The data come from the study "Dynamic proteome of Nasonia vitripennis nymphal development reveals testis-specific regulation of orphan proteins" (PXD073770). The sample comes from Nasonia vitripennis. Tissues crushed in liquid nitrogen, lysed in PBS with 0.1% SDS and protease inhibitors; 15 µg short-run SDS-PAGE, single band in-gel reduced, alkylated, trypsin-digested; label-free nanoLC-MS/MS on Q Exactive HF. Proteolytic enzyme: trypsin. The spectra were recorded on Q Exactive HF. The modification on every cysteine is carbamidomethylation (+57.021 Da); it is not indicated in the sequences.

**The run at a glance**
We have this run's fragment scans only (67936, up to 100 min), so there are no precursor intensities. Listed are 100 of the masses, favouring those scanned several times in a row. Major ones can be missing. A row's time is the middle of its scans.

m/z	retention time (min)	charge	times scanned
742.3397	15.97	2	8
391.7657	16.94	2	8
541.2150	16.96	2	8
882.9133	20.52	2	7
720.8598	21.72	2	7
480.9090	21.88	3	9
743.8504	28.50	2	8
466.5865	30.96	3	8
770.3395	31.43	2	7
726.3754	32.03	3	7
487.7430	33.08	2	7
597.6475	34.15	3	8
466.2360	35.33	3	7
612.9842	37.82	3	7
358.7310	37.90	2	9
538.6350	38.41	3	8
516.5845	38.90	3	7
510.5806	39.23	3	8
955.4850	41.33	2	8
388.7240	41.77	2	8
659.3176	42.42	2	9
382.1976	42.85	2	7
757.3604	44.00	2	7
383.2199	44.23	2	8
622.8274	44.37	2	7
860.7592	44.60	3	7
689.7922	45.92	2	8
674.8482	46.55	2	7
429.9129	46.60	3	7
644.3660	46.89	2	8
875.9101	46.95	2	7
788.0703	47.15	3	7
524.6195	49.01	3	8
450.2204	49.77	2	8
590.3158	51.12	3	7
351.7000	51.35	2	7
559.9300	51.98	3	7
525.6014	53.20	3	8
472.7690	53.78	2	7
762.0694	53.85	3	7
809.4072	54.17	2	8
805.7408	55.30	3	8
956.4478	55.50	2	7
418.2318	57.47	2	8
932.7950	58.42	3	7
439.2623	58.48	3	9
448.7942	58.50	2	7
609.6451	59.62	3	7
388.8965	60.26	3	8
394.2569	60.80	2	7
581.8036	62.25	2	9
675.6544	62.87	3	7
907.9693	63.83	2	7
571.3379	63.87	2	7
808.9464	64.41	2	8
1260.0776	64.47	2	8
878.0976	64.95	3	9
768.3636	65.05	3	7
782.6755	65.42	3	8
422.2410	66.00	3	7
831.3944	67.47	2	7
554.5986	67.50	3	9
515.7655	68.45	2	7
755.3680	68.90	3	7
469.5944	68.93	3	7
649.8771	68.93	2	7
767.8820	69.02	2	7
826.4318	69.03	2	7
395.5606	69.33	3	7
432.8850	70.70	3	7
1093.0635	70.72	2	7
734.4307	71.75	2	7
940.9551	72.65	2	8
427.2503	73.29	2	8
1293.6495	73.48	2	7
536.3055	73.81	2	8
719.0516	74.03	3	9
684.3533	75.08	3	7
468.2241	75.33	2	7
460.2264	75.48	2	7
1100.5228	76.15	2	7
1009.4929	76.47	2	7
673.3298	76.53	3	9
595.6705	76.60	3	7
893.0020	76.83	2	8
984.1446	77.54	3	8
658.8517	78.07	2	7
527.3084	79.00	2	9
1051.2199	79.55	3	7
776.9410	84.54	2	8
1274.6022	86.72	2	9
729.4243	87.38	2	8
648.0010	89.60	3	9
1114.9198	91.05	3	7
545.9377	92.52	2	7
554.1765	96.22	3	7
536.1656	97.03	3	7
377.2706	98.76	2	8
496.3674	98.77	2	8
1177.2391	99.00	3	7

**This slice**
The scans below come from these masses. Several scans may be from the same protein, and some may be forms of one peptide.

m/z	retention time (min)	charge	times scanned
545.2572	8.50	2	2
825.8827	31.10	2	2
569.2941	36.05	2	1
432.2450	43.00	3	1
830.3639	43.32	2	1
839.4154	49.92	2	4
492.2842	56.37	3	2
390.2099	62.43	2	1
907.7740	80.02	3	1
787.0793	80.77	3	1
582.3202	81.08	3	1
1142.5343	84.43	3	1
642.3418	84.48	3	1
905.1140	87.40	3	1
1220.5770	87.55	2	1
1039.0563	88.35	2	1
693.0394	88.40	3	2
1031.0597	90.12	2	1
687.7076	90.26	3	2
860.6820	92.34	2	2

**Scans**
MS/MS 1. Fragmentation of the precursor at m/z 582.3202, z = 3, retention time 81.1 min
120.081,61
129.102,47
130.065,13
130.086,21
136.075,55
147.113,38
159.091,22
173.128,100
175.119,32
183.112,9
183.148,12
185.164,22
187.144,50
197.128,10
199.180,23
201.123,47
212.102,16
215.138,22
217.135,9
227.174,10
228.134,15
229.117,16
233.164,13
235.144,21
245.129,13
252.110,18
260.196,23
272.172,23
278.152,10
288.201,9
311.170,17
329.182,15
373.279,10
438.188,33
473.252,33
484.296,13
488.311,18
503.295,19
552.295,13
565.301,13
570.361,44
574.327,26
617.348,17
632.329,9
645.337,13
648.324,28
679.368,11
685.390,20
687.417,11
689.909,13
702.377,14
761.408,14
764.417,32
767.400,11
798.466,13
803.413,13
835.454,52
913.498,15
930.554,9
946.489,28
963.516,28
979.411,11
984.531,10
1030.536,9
Hits:
1. NHWPLLADIDPNVLK - very high, 99%
Protein: Protein-lysine N-methyltransferase SMYD4 (100117361, A0A7M7QJW7)
Fragment matches: 129.102 y(1)-H2O; 130.086 y(1)-NH3; 147.113 y(1); 159.091 imm(W); 252.110 b(2); 260.196 y(2); 311.170 PNV internal; 438.188 b(3); 570.361 y(5); 648.324 b(5); 685.390 y(6); 761.408 b(6); 798.466 y(7); 913.498 y(8); 984.531 y(9)

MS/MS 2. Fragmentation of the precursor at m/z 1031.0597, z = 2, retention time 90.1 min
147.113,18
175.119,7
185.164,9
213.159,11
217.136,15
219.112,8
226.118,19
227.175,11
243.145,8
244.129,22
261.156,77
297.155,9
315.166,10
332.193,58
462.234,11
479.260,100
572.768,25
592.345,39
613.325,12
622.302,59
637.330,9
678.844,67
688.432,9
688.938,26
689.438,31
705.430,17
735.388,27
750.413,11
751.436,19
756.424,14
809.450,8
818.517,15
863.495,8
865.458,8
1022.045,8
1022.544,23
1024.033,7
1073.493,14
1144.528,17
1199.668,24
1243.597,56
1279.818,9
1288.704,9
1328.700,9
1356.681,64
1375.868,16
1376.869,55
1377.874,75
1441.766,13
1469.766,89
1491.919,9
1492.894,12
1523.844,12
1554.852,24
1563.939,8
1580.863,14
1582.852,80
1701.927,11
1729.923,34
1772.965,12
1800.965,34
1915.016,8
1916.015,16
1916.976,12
Hits:
1. MLAEDELRDAVLLIFANK - very high, 99%
Protein: a variant or close relative of ADP-ribosylation factor (A0A7M6UCP8)
Fragment matches: 147.113 y(1); 185.164 VL-CO internal; 213.159 VL internal; 217.136 a(2); 219.112 FA internal; 227.175 LL internal; 243.145 y(2)-H2O; 244.129 y(2)-NH3; 261.156 y(2); 315.166 y(3)-NH3; 332.193 y(3); 462.234 y(4)-NH3; 479.260 y(4); 572.768 b(10)²⁺; 592.345 y(5); 622.302 b(11)²⁺; 678.844 b(12)²⁺; 705.430 y(6); 735.388 b(13)²⁺; 751.436 y(13)²⁺; 818.517 y(7); 865.458 b(15)²⁺; 1022.045 precursor-H2O²⁺; 1022.544 precursor-NH3²⁺; 1073.493 b(9); 1144.528 b(10); 1243.597 b(11); 1356.681 b(12); 1441.766 a(13); 1469.766 b(13); 1554.852 a(14); 1582.852 b(14); 1701.927 a(15); 1729.923 b(15); 1772.965 a(16); 1800.965 b(16)

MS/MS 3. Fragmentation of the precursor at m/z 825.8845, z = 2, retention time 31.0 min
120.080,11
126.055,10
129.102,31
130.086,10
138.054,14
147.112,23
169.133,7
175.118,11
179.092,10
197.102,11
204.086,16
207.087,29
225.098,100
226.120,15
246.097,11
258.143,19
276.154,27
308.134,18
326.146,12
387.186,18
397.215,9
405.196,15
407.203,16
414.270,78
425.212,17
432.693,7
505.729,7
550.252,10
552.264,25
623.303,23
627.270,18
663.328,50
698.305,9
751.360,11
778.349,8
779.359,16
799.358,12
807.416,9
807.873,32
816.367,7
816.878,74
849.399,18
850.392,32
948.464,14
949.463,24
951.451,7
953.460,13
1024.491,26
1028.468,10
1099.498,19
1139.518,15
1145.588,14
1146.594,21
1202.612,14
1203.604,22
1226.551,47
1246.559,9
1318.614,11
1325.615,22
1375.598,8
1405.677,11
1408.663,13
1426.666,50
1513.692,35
Hits:
1. HSTVSDATTQAFEEK - very high, 99%
Protein: AIMP2 thioredoxin-like domain-containing protein (100121495, A0A7M7LKF4)
Fragment matches: 120.080 imm(F); 129.102 y(1)-H2O; 130.086 y(1)-NH3; 147.112 y(1); 197.102 a(2); 207.087 b(2)-H2O; 225.098 b(2); 258.143 y(2)-H2O; 276.154 y(2); 308.134 b(3)-H2O; 326.146 b(3); 387.186 y(3)-H2O; 397.215 a(4); 405.196 y(3); 407.203 b(4)-H2O; 425.212 b(4); 505.729 b(10)-H2O²⁺; 550.252 b(11)²⁺; 552.264 y(4); 623.303 y(5); 627.270 b(6); 698.305 b(7); 751.360 y(6); 799.358 b(8); 816.878 precursor-H2O²⁺; 953.460 y(8); 1024.491 y(9); 1028.468 b(10); 1099.498 b(11); 1139.518 y(10); 1226.551 y(11); 1246.559 b(12); 1325.615 y(12); 1375.598 b(13); 1408.663 y(13)-H2O; 1426.666 y(13); 1513.692 y(14)

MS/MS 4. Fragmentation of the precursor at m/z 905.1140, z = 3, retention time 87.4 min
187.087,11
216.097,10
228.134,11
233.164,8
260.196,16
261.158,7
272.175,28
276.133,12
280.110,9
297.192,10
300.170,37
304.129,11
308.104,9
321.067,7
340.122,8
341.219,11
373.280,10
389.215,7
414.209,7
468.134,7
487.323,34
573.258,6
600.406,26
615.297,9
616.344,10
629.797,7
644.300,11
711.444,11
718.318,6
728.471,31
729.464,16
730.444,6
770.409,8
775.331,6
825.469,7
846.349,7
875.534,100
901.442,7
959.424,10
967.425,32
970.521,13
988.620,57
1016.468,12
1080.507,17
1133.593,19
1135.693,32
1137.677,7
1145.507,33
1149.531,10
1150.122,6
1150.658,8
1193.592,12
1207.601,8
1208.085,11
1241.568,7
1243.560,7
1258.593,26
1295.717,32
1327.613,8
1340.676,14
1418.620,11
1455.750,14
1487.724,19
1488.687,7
Hits:
1. LWNTEKEDELCCFLFQINLLK - very high, 99%
Protein: MD-2-related lipid-recognition domain-containing protein (A0A7M7TA07)
Fragment matches: 216.097 NT internal; 228.134 IN internal; 233.164 FL-CO internal; 260.196 y(2); 261.158 FL internal; 272.175 a(2); 276.133 FQ internal; 280.110 CF-CO internal; 300.170 b(2); 308.104 CF internal; 321.067 CC internal; 341.219 INL internal; 373.280 y(3); 389.215 LFQ internal; 414.209 b(3); 468.134 CCF internal; 487.323 y(4); 573.258 b(9)²⁺; 600.406 y(5); 629.797 b(10)²⁺; 644.300 b(5); 711.444 y(6)-NH3; 728.471 y(6); 875.534 y(7); 901.442 b(7); 988.620 y(8); 1016.468 b(8); 1135.693 y(9); 1145.507 b(9); 1207.601 y(19)²⁺; 1241.568 b(10)-NH3; 1258.593 b(10); 1295.717 y(10); 1418.620 b(11); 1455.750 y(11)

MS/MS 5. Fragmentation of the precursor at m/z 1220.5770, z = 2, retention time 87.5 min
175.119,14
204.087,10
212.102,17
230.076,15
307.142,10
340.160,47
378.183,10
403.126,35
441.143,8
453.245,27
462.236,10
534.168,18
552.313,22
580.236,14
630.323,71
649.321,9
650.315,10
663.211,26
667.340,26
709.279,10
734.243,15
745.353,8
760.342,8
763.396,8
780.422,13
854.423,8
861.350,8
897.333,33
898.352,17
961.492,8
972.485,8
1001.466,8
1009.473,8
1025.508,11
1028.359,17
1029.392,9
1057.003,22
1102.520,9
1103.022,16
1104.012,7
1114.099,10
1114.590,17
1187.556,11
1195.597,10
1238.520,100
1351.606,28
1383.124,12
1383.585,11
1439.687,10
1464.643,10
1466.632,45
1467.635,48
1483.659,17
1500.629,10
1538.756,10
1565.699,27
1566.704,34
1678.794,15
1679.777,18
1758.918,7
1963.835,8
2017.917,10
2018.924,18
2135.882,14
Hits:
1. AYWPNQLVDLPLMGMESDACK isolated at M+2 - very high, 99%
Protein: MD-2-related lipid-recognition domain-containing protein (A0A7M7TA07)
Fragment matches: 307.142 y(2); 340.160 PNQ internal; 378.183 y(3); 453.245 PNQL internal; 552.313 PNQLV internal; 580.236 y(5); 667.340 PNQLVD internal; 709.279 y(6); 760.342 b(6); 897.333 y(8); 972.485 b(8); 1009.473 y(18)²⁺; 1102.520 y(19)²⁺; 1103.022 y(19)²⁺+i; 1238.520 y(11); 1351.606 y(12); 1466.632 y(13); 1467.635 y(13)+i; 1565.699 y(14); 1566.704 y(14)+i; 1678.794 y(15); 2017.917 y(18); 2018.924 y(18)+i

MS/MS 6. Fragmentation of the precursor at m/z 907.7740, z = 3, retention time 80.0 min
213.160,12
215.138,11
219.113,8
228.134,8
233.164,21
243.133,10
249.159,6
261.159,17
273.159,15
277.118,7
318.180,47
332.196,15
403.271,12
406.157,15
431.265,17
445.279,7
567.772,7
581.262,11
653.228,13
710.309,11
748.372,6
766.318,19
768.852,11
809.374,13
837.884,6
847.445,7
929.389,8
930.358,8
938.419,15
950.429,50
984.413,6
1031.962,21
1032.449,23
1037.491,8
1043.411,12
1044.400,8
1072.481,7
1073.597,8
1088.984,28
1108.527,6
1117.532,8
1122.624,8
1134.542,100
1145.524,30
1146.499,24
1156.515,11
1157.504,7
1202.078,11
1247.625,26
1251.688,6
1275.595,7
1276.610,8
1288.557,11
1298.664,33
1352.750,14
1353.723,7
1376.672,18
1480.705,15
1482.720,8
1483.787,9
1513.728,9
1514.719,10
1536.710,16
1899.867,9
Hits:
1. VAFLLNYPECHELPVEVENYER isolated at M+1 - very high, 99%
Protein: Protein-lysine N-methyltransferase SMYD4 (100117361, A0A7M7QJW7)
Fragment matches: 215.138 EL-CO internal; 219.113 AF internal; 228.134 LN internal; 233.164 FL-CO internal; 243.133 EL internal; 261.159 FL internal; 318.180 b(3); 332.196 AFL internal; 403.271 a(4); 431.265 b(4); 445.279 AFLL internal; 567.772 y(9)²⁺; 581.262 y(4); 710.309 y(5); 766.318 PECHEL internal; 809.374 y(6); 938.419 y(7); 950.429 y(15)²⁺; 1031.962 y(16)²⁺; 1037.491 y(8); 1088.984 y(17)²⁺; 1134.542 y(9); 1145.524 y(18)²⁺; 1202.078 y(19)²⁺; 1247.625 y(10); 1275.595 y(20)²⁺; 1376.672 y(11); 1513.728 y(12); 1514.719 y(12)+i; 1899.867 y(15)

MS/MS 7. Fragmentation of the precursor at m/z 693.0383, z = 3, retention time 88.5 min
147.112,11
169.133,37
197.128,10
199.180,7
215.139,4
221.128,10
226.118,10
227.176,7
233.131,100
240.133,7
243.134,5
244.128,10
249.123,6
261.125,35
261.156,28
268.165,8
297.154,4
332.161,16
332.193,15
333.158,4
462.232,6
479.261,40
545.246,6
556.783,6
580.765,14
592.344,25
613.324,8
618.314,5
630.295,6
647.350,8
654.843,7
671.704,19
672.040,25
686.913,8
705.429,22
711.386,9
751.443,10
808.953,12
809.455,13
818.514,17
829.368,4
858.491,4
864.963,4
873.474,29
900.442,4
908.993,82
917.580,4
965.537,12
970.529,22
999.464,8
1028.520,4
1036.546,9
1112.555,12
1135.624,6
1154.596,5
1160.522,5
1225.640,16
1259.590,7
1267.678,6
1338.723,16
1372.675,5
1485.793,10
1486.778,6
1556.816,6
Relative to scan 2, this peptide measures about 15.99 Da heavier. Shared peaks include scan 2's y(1), y(2), y(3), y(4), y(5), y(6), y(7) and y(13)²⁺. Moved by the same mass, divided by the ion's charge: that scan's b(10) to 1160.522, b(10)²⁺ to 580.765, b(11) to 1259.590, b(11)²⁺ to 630.295, b(12) to 1372.675.
Hits:
1. M[+15.9949]LAEDELRDAVLLIFANK - very high, 99%
Protein: a variant or close relative of ADP-ribosylation factor (A0A7M6UCP8)
Fragment matches: 147.112 y(1); 197.128 b(2)-CH4SO; 199.180 LL-CO internal; 215.139 EL-CO internal; 227.176 LL internal; 233.131 a(2); 240.133 y(4)²⁺; 243.134 EL internal; 244.128 y(2)-NH3; 261.125 b(2); 261.156 y(2); 268.165 b(3)-CH4SO; 332.161 b(3); 332.193 y(3); 462.232 y(4)-NH3; 479.261 y(4); 545.246 b(9)²⁺; 580.765 b(10)²⁺; 592.344 y(5); 630.295 b(11)²⁺; 671.704 precursor-CH4SO³⁺; 672.040 precursor-CH4SO³⁺+i; 686.913 y(12)²⁺; 705.429 y(6); 751.443 y(13)²⁺; 808.953 y(14)²⁺; 809.455 y(14)²⁺+i; 818.514 y(7); 917.580 y(8); 965.537 y(17)²⁺; 1160.522 b(10); 1259.590 b(11); 1372.675 b(12)

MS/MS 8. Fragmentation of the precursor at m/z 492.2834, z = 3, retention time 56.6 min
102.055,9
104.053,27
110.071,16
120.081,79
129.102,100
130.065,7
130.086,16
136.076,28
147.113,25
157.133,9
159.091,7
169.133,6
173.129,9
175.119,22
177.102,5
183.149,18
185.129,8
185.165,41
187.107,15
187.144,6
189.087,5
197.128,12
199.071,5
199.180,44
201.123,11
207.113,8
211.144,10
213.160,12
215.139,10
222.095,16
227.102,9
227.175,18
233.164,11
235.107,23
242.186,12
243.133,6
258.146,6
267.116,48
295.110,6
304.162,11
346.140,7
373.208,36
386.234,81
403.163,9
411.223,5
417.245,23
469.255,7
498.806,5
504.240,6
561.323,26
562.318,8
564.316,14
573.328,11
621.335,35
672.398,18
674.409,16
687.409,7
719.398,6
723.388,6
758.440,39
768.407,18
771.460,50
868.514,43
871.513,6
Hits:
1. MYALKPVVSLPEK - very high, 99%
Protein: AIMP2 thioredoxin-like domain-containing protein (100121495, A0A7M7LKF4)
Fragment matches: 102.055 imm(E); 104.053 imm(M); 129.102 y(1)-H2O; 130.086 y(1)-NH3; 136.076 imm(Y); 147.113 y(1); 187.107 y(3)²⁺; 258.146 y(2)-H2O; 267.116 a(2); 295.110 b(2); 373.208 y(3); 386.234 y(7)²⁺; 498.806 y(9)²⁺; 573.328 y(5); 672.398 y(6); 771.460 y(7); 868.514 y(8)

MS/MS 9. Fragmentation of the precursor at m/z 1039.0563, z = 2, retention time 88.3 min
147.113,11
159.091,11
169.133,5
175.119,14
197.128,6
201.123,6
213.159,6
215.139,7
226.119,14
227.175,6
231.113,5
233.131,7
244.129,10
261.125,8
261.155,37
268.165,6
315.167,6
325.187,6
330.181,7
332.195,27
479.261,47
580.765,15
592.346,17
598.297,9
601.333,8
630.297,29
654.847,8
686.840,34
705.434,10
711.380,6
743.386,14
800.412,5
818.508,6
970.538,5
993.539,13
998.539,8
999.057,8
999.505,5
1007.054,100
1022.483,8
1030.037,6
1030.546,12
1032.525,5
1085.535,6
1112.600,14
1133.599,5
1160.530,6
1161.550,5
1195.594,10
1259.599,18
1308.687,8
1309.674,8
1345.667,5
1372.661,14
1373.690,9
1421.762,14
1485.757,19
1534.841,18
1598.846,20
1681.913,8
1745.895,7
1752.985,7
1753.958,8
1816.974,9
The same neutral mass as scan 7, in a different charge state and at about the same time. Shared peaks include scan 7's b(12), y(1), y(2), y(3), y(4), y(5), y(6) and y(7).
Hits:
1. M[+15.9949]LAEDELRDAVLLIFANK - very high, 99%
Protein: a variant or close relative of ADP-ribosylation factor (A0A7M6UCP8)
Fragment matches: 147.113 y(1); 197.128 b(2)-CH4SO; 213.159 VL internal; 227.175 LL internal; 233.131 a(2); 244.129 y(2)-NH3; 261.125 b(2); 261.155 y(2); 268.165 b(3)-CH4SO; 315.167 y(3)-NH3; 332.195 y(3); 479.261 y(4); 580.765 b(10)²⁺; 592.346 y(5); 630.297 b(11)²⁺; 686.840 b(12)²⁺; 705.434 y(6); 743.386 b(13)²⁺; 818.508 y(7); 1007.054 precursor-CH4SO²⁺; 1030.037 precursor-H2O²⁺; 1030.546 precursor-NH3²⁺; 1160.530 b(10); 1195.594 b(11)-CH4SO; 1259.599 b(11); 1372.661 b(12); 1421.762 b(13)-CH4SO; 1485.757 b(13); 1534.841 b(14)-CH4SO; 1598.846 b(14); 1681.913 b(15)-CH4SO; 1745.895 b(15); 1816.974 b(16)

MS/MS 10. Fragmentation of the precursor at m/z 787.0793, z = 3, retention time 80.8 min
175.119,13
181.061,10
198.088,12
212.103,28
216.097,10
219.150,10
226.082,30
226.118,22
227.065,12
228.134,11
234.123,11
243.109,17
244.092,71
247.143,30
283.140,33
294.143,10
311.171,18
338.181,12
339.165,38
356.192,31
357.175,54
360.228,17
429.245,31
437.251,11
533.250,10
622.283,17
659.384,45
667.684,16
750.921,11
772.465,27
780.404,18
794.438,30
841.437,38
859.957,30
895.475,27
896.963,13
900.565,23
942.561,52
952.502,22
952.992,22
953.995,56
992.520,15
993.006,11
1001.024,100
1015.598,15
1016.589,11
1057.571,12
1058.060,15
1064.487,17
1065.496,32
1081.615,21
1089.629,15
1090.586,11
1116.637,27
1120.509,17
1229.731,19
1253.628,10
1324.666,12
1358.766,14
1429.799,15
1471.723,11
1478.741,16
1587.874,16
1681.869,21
Hits:
1. QDLPNAMSAAELTDKLGLNSLR isolated at M+2 - very high, 99%
Protein: ADP-ribosylation factor (A0A7M6UCP8)
Fragment matches: 175.119 y(1); 212.103 PN internal; 216.097 a(2); 226.082 b(2)-H2O; 227.065 b(2)-NH3; 228.134 LN internal; 244.092 b(2); 283.140 PNA internal; 339.165 b(3)-H2O; 357.175 b(3); 622.283 b(6)-NH3; 659.384 y(6); 667.684 y(19)³⁺; 750.921 y(14)²⁺; 772.465 y(7); 780.404 precursor-H2O³⁺; 794.438 y(15)²⁺; 859.957 y(16)²⁺; 895.475 y(17)²⁺; 900.565 y(8); 952.502 y(18)²⁺; 992.520 y(19)-NH3²⁺; 1001.024 y(19)²⁺; 1015.598 y(9); 1057.571 y(20)²⁺; 1116.637 y(10); 1229.731 y(11); 1358.766 y(12); 1429.799 y(13); 1587.874 y(15)

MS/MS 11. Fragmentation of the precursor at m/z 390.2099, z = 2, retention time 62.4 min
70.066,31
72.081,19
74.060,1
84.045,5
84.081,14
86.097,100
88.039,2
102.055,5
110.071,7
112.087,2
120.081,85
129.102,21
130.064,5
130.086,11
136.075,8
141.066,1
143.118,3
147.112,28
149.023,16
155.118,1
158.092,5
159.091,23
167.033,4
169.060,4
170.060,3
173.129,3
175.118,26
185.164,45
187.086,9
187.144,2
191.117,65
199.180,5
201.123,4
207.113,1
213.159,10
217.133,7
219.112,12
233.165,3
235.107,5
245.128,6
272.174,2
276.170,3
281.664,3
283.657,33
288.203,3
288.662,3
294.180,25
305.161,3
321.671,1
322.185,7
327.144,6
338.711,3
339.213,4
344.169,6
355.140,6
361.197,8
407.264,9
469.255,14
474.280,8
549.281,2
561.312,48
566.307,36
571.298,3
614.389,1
Hits:
1. AFSGNRK - very low, 30%
Protein: Uncharacterized protein (A0A7M7QFH8), if the peptide is right
Fragment matches: 84.081 imm(K-NH3); 112.087 imm(R-NH3); 120.081 imm(F); 129.102 y(1)-H2O; 130.086 y(1)-NH3; 147.112 y(1); 191.117 a(2); 219.112 b(2); 474.280 y(4); 561.312 y(5)

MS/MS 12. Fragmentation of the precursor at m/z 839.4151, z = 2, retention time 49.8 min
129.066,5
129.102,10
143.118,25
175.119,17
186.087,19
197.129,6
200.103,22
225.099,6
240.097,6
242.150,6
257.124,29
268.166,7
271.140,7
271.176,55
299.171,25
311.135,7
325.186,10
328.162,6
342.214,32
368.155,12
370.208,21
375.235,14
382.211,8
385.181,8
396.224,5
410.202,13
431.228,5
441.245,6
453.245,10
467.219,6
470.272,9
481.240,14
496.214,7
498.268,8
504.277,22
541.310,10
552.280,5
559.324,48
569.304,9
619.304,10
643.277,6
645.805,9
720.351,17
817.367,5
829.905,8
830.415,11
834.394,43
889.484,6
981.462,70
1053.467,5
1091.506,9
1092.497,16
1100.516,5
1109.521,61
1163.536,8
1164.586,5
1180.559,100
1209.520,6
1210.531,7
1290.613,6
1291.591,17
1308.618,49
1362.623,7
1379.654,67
Hits: no confident match

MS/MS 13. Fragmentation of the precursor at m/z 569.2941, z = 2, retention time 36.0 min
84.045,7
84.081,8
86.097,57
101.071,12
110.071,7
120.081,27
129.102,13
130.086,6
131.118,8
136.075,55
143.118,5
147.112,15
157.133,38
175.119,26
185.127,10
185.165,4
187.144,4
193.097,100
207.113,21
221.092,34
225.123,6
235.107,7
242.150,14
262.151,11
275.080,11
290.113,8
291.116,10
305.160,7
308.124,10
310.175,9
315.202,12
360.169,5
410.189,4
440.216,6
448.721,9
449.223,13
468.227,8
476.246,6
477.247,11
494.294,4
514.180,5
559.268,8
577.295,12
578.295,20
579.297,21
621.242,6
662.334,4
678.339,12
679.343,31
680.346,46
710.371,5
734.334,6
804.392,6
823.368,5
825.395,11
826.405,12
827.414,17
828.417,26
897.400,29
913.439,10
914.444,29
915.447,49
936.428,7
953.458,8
Hits:
1. AIQDTDAIYK - very high, 99%
Protein: Protein-lysine N-methyltransferase SMYD4 (100117361, A0A7M7QJW7)
Fragment matches: 84.045 imm(Q-NH3); 84.081 imm(K-NH3); 86.097 imm(L/I); 101.071 imm(Q); 129.102 y(1)-H2O; 130.086 y(1)-NH3; 136.075 imm(Y); 147.112 y(1); 157.133 a(2); 185.127 b(2); 305.160 y(5)²⁺; 310.175 y(2); 468.227 y(8)-H2O²⁺; 494.294 y(4); 710.371 y(6); 825.395 y(7); 828.417 b(8); 936.428 y(8)-NH3; 953.458 y(8)

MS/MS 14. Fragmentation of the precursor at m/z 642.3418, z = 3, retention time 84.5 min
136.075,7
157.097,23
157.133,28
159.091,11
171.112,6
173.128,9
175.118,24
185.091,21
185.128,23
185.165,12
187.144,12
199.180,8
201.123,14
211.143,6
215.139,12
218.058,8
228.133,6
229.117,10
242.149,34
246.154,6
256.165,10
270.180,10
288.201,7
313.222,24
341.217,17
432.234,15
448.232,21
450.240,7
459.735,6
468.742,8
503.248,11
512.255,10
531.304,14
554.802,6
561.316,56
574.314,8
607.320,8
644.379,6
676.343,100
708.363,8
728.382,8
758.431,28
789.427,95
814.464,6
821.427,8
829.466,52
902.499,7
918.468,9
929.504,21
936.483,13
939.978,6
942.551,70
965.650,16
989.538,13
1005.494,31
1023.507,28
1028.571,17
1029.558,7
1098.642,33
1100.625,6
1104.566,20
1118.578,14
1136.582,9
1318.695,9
Hits:
1. SPSVVHTIDSILDLCLR - very high, 99%
Protein: AIMP2 thioredoxin-like domain-containing protein (100121495, A0A7M7LKF4)
Fragment matches: 157.097 a(2); 173.128 SI-CO internal; 175.118 y(1); 185.091 b(2); 187.144 TI-CO internal; 201.123 SI internal; 215.139 TI internal; 229.117 ID internal; 288.201 y(2); 448.232 y(3); 459.735 b(9)-H2O²⁺; 468.742 b(9)²⁺; 503.248 b(10)-H2O²⁺; 512.255 b(10)²⁺; 561.316 y(4); 607.320 b(6); 676.343 y(5); 708.363 b(7); 728.382 y(12)²⁺; 789.427 y(6); 918.468 b(9)-H2O; 936.483 b(9); 989.538 y(8); 1005.494 b(10)-H2O; 1023.507 b(10); 1104.566 y(9); 1118.578 b(11)-H2O; 1136.582 b(11); 1318.695 y(11)
Apparently also in the isolation window: ALGVLANLVWAR, charge 2, m/z 641.88; its peaks: 185.128 b(2); 242.149 b(3); 246.154 y(2); 341.217 b(4); 432.234 y(3); 531.304 y(4); 758.431 y(6); 829.466 y(7); 942.551 y(8); 1098.642 y(10)

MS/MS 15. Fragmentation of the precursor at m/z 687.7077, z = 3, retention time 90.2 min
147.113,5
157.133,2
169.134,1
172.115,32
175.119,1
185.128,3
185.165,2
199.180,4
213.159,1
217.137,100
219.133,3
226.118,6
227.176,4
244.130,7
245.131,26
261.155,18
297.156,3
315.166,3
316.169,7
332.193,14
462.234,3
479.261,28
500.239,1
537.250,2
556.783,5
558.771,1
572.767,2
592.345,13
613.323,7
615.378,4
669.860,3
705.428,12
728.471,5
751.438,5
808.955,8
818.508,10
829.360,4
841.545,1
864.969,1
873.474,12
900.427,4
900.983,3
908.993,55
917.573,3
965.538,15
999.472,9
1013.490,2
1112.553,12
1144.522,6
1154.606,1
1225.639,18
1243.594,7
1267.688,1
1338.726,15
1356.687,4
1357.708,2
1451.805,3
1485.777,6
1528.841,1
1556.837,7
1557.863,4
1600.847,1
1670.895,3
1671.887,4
Same neutral mass as scan 2, in a different charge state and at about the same time. The peaks in common include scan 2's y(1), y(2), y(3), y(4), y(5), y(6), y(7) and y(13)²⁺.
Hits:
1. MLAEDELRDAVLLIFANK - very high, 99%
Protein: a variant or close relative of ADP-ribosylation factor (A0A7M6UCP8)
Fragment matches: 147.113 y(1); 157.133 LA-CO internal; 185.128 LA internal; 185.165 VL-CO internal; 199.180 LL-CO internal; 213.159 VL internal; 217.137 a(2); 227.176 LL internal; 244.130 y(2)-NH3; 245.131 b(2); 261.155 y(2); 315.166 y(3)-NH3; 316.169 b(3); 332.193 y(3); 462.234 y(4)-NH3; 479.261 y(4); 537.250 b(9)²⁺; 572.767 b(10)²⁺; 592.345 y(5); 705.428 y(6); 751.438 y(13)²⁺; 808.955 y(14)²⁺; 818.508 y(7); 864.969 y(15)-NH3²⁺; 873.474 y(15)²⁺; 900.983 b(16)²⁺; 908.993 y(16)²⁺; 917.573 y(8); 965.538 y(17)²⁺; 1144.522 b(10); 1243.594 b(11); 1356.687 b(12)

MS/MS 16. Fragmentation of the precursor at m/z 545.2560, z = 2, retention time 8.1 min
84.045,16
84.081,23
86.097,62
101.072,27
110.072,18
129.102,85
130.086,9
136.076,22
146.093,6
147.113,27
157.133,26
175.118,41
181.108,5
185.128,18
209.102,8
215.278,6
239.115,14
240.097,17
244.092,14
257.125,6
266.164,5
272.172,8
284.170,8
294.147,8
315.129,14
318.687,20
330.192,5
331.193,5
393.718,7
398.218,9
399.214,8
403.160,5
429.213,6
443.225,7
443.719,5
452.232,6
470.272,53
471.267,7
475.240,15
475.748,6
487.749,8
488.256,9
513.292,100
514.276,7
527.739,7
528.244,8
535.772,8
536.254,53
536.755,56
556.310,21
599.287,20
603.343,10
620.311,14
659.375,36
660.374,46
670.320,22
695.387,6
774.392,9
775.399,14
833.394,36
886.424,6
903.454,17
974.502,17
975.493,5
Hits:
1. QQYAEASHR - very high, 99%
Protein: Pre-mRNA-splicing regulator female-lethal(2)D (100121674, A0A7M7GBI0)
Fragment matches: 84.045 imm(E-H2O); 101.072 a(1); 110.072 imm(H); 136.076 imm(Y); 175.118 y(1); 239.115 b(2)-H2O; 240.097 b(2)-NH3; 257.125 b(2); 399.214 y(3); 403.160 b(3)-NH3; 452.232 y(4)-H2O; 536.254 precursor-H2O²⁺; 536.755 precursor-H2O²⁺+i; 599.287 y(5); 670.320 y(6); 833.394 y(7)

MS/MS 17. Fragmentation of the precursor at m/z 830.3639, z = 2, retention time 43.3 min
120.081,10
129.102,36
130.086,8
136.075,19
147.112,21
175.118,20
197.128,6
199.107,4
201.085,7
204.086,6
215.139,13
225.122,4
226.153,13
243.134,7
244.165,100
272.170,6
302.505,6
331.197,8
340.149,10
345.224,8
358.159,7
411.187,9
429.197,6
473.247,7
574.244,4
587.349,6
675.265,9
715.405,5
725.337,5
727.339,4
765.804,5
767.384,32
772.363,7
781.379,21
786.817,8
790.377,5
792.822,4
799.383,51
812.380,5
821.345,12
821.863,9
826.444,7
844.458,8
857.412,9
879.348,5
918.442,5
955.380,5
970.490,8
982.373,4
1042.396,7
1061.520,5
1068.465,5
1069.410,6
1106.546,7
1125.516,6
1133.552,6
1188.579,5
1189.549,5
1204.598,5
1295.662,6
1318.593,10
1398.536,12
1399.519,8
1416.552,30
Hits:
1. EAFSCFHYSTADPK - high, 90%
Protein: CHCH domain-containing protein (A0A7M7LKW5)
Fragment matches: 120.081 imm(F); 129.102 y(1)-H2O; 130.086 y(1)-NH3; 136.075 imm(Y); 147.112 y(1); 201.085 b(2); 226.153 y(2)-H2O; 244.165 y(2); 781.379 y(7); 821.345 precursor-H2O²⁺; 879.348 b(7); 918.442 y(8); 1042.396 b(8); 1398.536 b(12)-H2O; 1416.552 b(12)

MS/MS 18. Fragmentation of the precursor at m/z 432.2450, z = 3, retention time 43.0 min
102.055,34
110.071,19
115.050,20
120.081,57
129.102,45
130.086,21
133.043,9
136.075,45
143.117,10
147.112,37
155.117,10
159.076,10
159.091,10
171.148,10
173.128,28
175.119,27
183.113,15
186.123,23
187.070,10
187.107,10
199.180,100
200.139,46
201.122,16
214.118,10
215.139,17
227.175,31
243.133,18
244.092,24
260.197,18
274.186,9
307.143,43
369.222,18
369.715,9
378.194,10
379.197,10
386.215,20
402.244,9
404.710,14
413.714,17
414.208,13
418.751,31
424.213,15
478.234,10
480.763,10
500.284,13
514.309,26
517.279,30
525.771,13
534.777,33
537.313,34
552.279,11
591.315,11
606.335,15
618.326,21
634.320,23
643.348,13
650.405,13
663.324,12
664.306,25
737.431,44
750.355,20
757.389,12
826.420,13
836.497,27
Hits:
1. LLLEAHTPICK - very high, 99%
Protein: Uncharacterized protein (103316980, A0A7M7H904)
Fragment matches: 102.055 imm(E); 110.071 imm(H); 129.102 y(1)-H2O; 130.086 y(1)-NH3; 133.043 imm(C(cam)); 147.112 y(1); 199.180 a(2); 227.175 b(2); 307.143 y(2); 378.194 y(6)²⁺; 404.710 y(7)-H2O²⁺; 413.714 y(7)²⁺; 478.234 y(8)²⁺; 517.279 y(4); 525.771 y(9)-H2O²⁺; 534.777 y(9)²⁺; 591.315 y(10)²⁺; 618.326 y(5); 826.420 y(7)

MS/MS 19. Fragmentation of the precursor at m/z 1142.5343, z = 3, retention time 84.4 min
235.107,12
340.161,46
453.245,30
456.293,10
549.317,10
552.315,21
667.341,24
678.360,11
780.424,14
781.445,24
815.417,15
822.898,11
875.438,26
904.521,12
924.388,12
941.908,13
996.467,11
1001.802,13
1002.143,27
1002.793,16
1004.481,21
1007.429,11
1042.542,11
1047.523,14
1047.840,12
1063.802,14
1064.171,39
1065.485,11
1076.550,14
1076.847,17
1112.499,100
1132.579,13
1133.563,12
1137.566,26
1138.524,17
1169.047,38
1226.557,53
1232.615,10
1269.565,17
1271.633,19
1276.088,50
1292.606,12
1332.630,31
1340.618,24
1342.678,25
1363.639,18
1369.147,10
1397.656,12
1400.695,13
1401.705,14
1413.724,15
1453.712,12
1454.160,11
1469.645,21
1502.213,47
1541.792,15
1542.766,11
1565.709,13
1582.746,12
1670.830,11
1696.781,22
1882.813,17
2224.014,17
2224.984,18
Hits:
1. AYWPNQLVDLPLMGMESDACKEGTTCPLAR isolated at M+2 - high, 85%
2. AYWPN[+0.9840]QLVDLPLMGMESDACKEGTTCPLAR isolated at M+1 - very low, 10%
Either deamidation, or the instrument picked a heavier isotope.
Protein: MD-2-related lipid-recognition domain-containing protein (A0A7M7TA07)
Fragment matches, taking the likeliest candidate: 235.107 b(2); 340.161 PNQ internal; 453.245 PNQL internal; 456.293 y(4); 552.315 PNQLV internal; 667.341 PNQLVD internal; 875.438 y(8); 941.908 y(17)²⁺; 1001.802 y(27)³⁺; 1002.143 y(27)³⁺+i; 1004.481 y(9); 1007.429 y(18)²⁺; 1112.499 y(20)²⁺; 1132.579 y(10); 1169.047 y(21)²⁺; 1226.557 y(22)²⁺; 1276.088 y(23)²⁺; 1292.606 y(11); 1332.630 y(24)²⁺; 1363.639 y(12); 1502.213 y(27)²⁺; 1541.792 b(13); 1565.709 y(14); 1882.813 y(17); 2224.014 y(20)

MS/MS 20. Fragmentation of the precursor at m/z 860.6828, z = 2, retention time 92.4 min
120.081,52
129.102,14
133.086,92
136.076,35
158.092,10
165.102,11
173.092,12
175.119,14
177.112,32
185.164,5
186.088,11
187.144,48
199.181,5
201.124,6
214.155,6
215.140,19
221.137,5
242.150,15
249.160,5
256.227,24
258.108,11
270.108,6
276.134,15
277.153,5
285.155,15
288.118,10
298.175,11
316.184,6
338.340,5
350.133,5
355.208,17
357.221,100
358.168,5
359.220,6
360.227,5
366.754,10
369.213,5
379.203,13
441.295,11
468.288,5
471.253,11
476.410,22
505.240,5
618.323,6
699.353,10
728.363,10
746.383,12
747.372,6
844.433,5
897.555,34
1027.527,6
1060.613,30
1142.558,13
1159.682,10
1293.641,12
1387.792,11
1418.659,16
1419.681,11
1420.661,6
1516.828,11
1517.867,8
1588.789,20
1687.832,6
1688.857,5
Hits: not identified

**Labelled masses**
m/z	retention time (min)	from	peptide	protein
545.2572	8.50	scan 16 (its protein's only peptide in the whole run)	QQYAEASHR	Pre-mRNA-splicing regulator female-lethal(2)D (A0A7M7GBI0) (rests on one peptide)
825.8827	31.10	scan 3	HSTVSDATTQAFEEK	AIMP2 thioredoxin-like domain-containing protein (A0A7M7LKF4)
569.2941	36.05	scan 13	AIQDTDAIYK	Protein-lysine N-methyltransferase SMYD4 (A0A7M7QJW7)
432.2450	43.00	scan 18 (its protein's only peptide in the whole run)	LLLEAHTPICK	Uncharacterized protein (A0A7M7H904) (rests on one peptide)
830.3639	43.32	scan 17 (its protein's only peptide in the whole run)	EAFSCFHYSTADPK	CHCH domain-containing protein (A0A7M7LKW5) (rests on one peptide)
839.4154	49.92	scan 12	not assigned	-
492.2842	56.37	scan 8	MYALKPVVSLPEK	AIMP2 thioredoxin-like domain-containing protein (A0A7M7LKF4)
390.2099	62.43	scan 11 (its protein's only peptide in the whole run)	AFSGNRK (only a guess)	Uncharacterized protein (A0A7M7QFH8), if the peptide is right (rests on one peptide)
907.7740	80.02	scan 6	VAFLLNYPECHELPVEVENYER isolated at M+1	Protein-lysine N-methyltransferase SMYD4 (A0A7M7QJW7)
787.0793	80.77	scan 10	QDLPNAMSAAELTDKLGLNSLR isolated at M+2	ADP-ribosylation factor (A0A7M6UCP8)
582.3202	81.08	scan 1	NHWPLLADIDPNVLK	Protein-lysine N-methyltransferase SMYD4 (A0A7M7QJW7)
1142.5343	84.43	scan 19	AYWPNQLVDLPLMGMESDACKEGTTCPLAR isolated at M+2	MD-2-related lipid-recognition domain-containing protein (A0A7M7TA07)
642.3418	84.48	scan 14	SPSVVHTIDSILDLCLR	AIMP2 thioredoxin-like domain-containing protein (A0A7M7LKF4)
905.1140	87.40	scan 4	LWNTEKEDELCCFLFQINLLK	MD-2-related lipid-recognition domain-containing protein (A0A7M7TA07)
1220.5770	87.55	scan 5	AYWPNQLVDLPLMGMESDACK isolated at M+2	MD-2-related lipid-recognition domain-containing protein (A0A7M7TA07)
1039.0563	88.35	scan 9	M[+15.9949]LAEDELRDAVLLIFANK	a variant or close relative of ADP-ribosylation factor (A0A7M6UCP8)
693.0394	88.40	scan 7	M[+15.9949]LAEDELRDAVLLIFANK	a variant or close relative of ADP-ribosylation factor (A0A7M6UCP8)
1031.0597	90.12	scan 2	MLAEDELRDAVLLIFANK	a variant or close relative of ADP-ribosylation factor (A0A7M6UCP8)
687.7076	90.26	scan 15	MLAEDELRDAVLLIFANK	a variant or close relative of ADP-ribosylation factor (A0A7M6UCP8)
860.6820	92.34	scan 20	not assigned	-

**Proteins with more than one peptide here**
- Scans 1, 6 and 13: 3 peptides of Protein-lysine N-methyltransferase SMYD4 (100117361, A0A7M7QJW7). These scans cover residues 59-80, 576-590 and 631-640 of its 697 residues.
- Scans 2, 7, 9, 10 and 15: 2 peptides of ADP-ribosylation factor (A0A7M6UCP8) or of its close relatives.
- Scans 3, 8 and 14: 3 peptides of AIMP2 thioredoxin-like domain-containing protein (100121495, A0A7M7LKF4). These scans cover residues 8-20, 157-171 and 229-245 of its 314 residues.
- Scans 4, 5 and 19: 3 peptides of MD-2-related lipid-recognition domain-containing protein (A0A7M7TA07). These scans cover residues 85-114 and 141-161 of its 161 residues.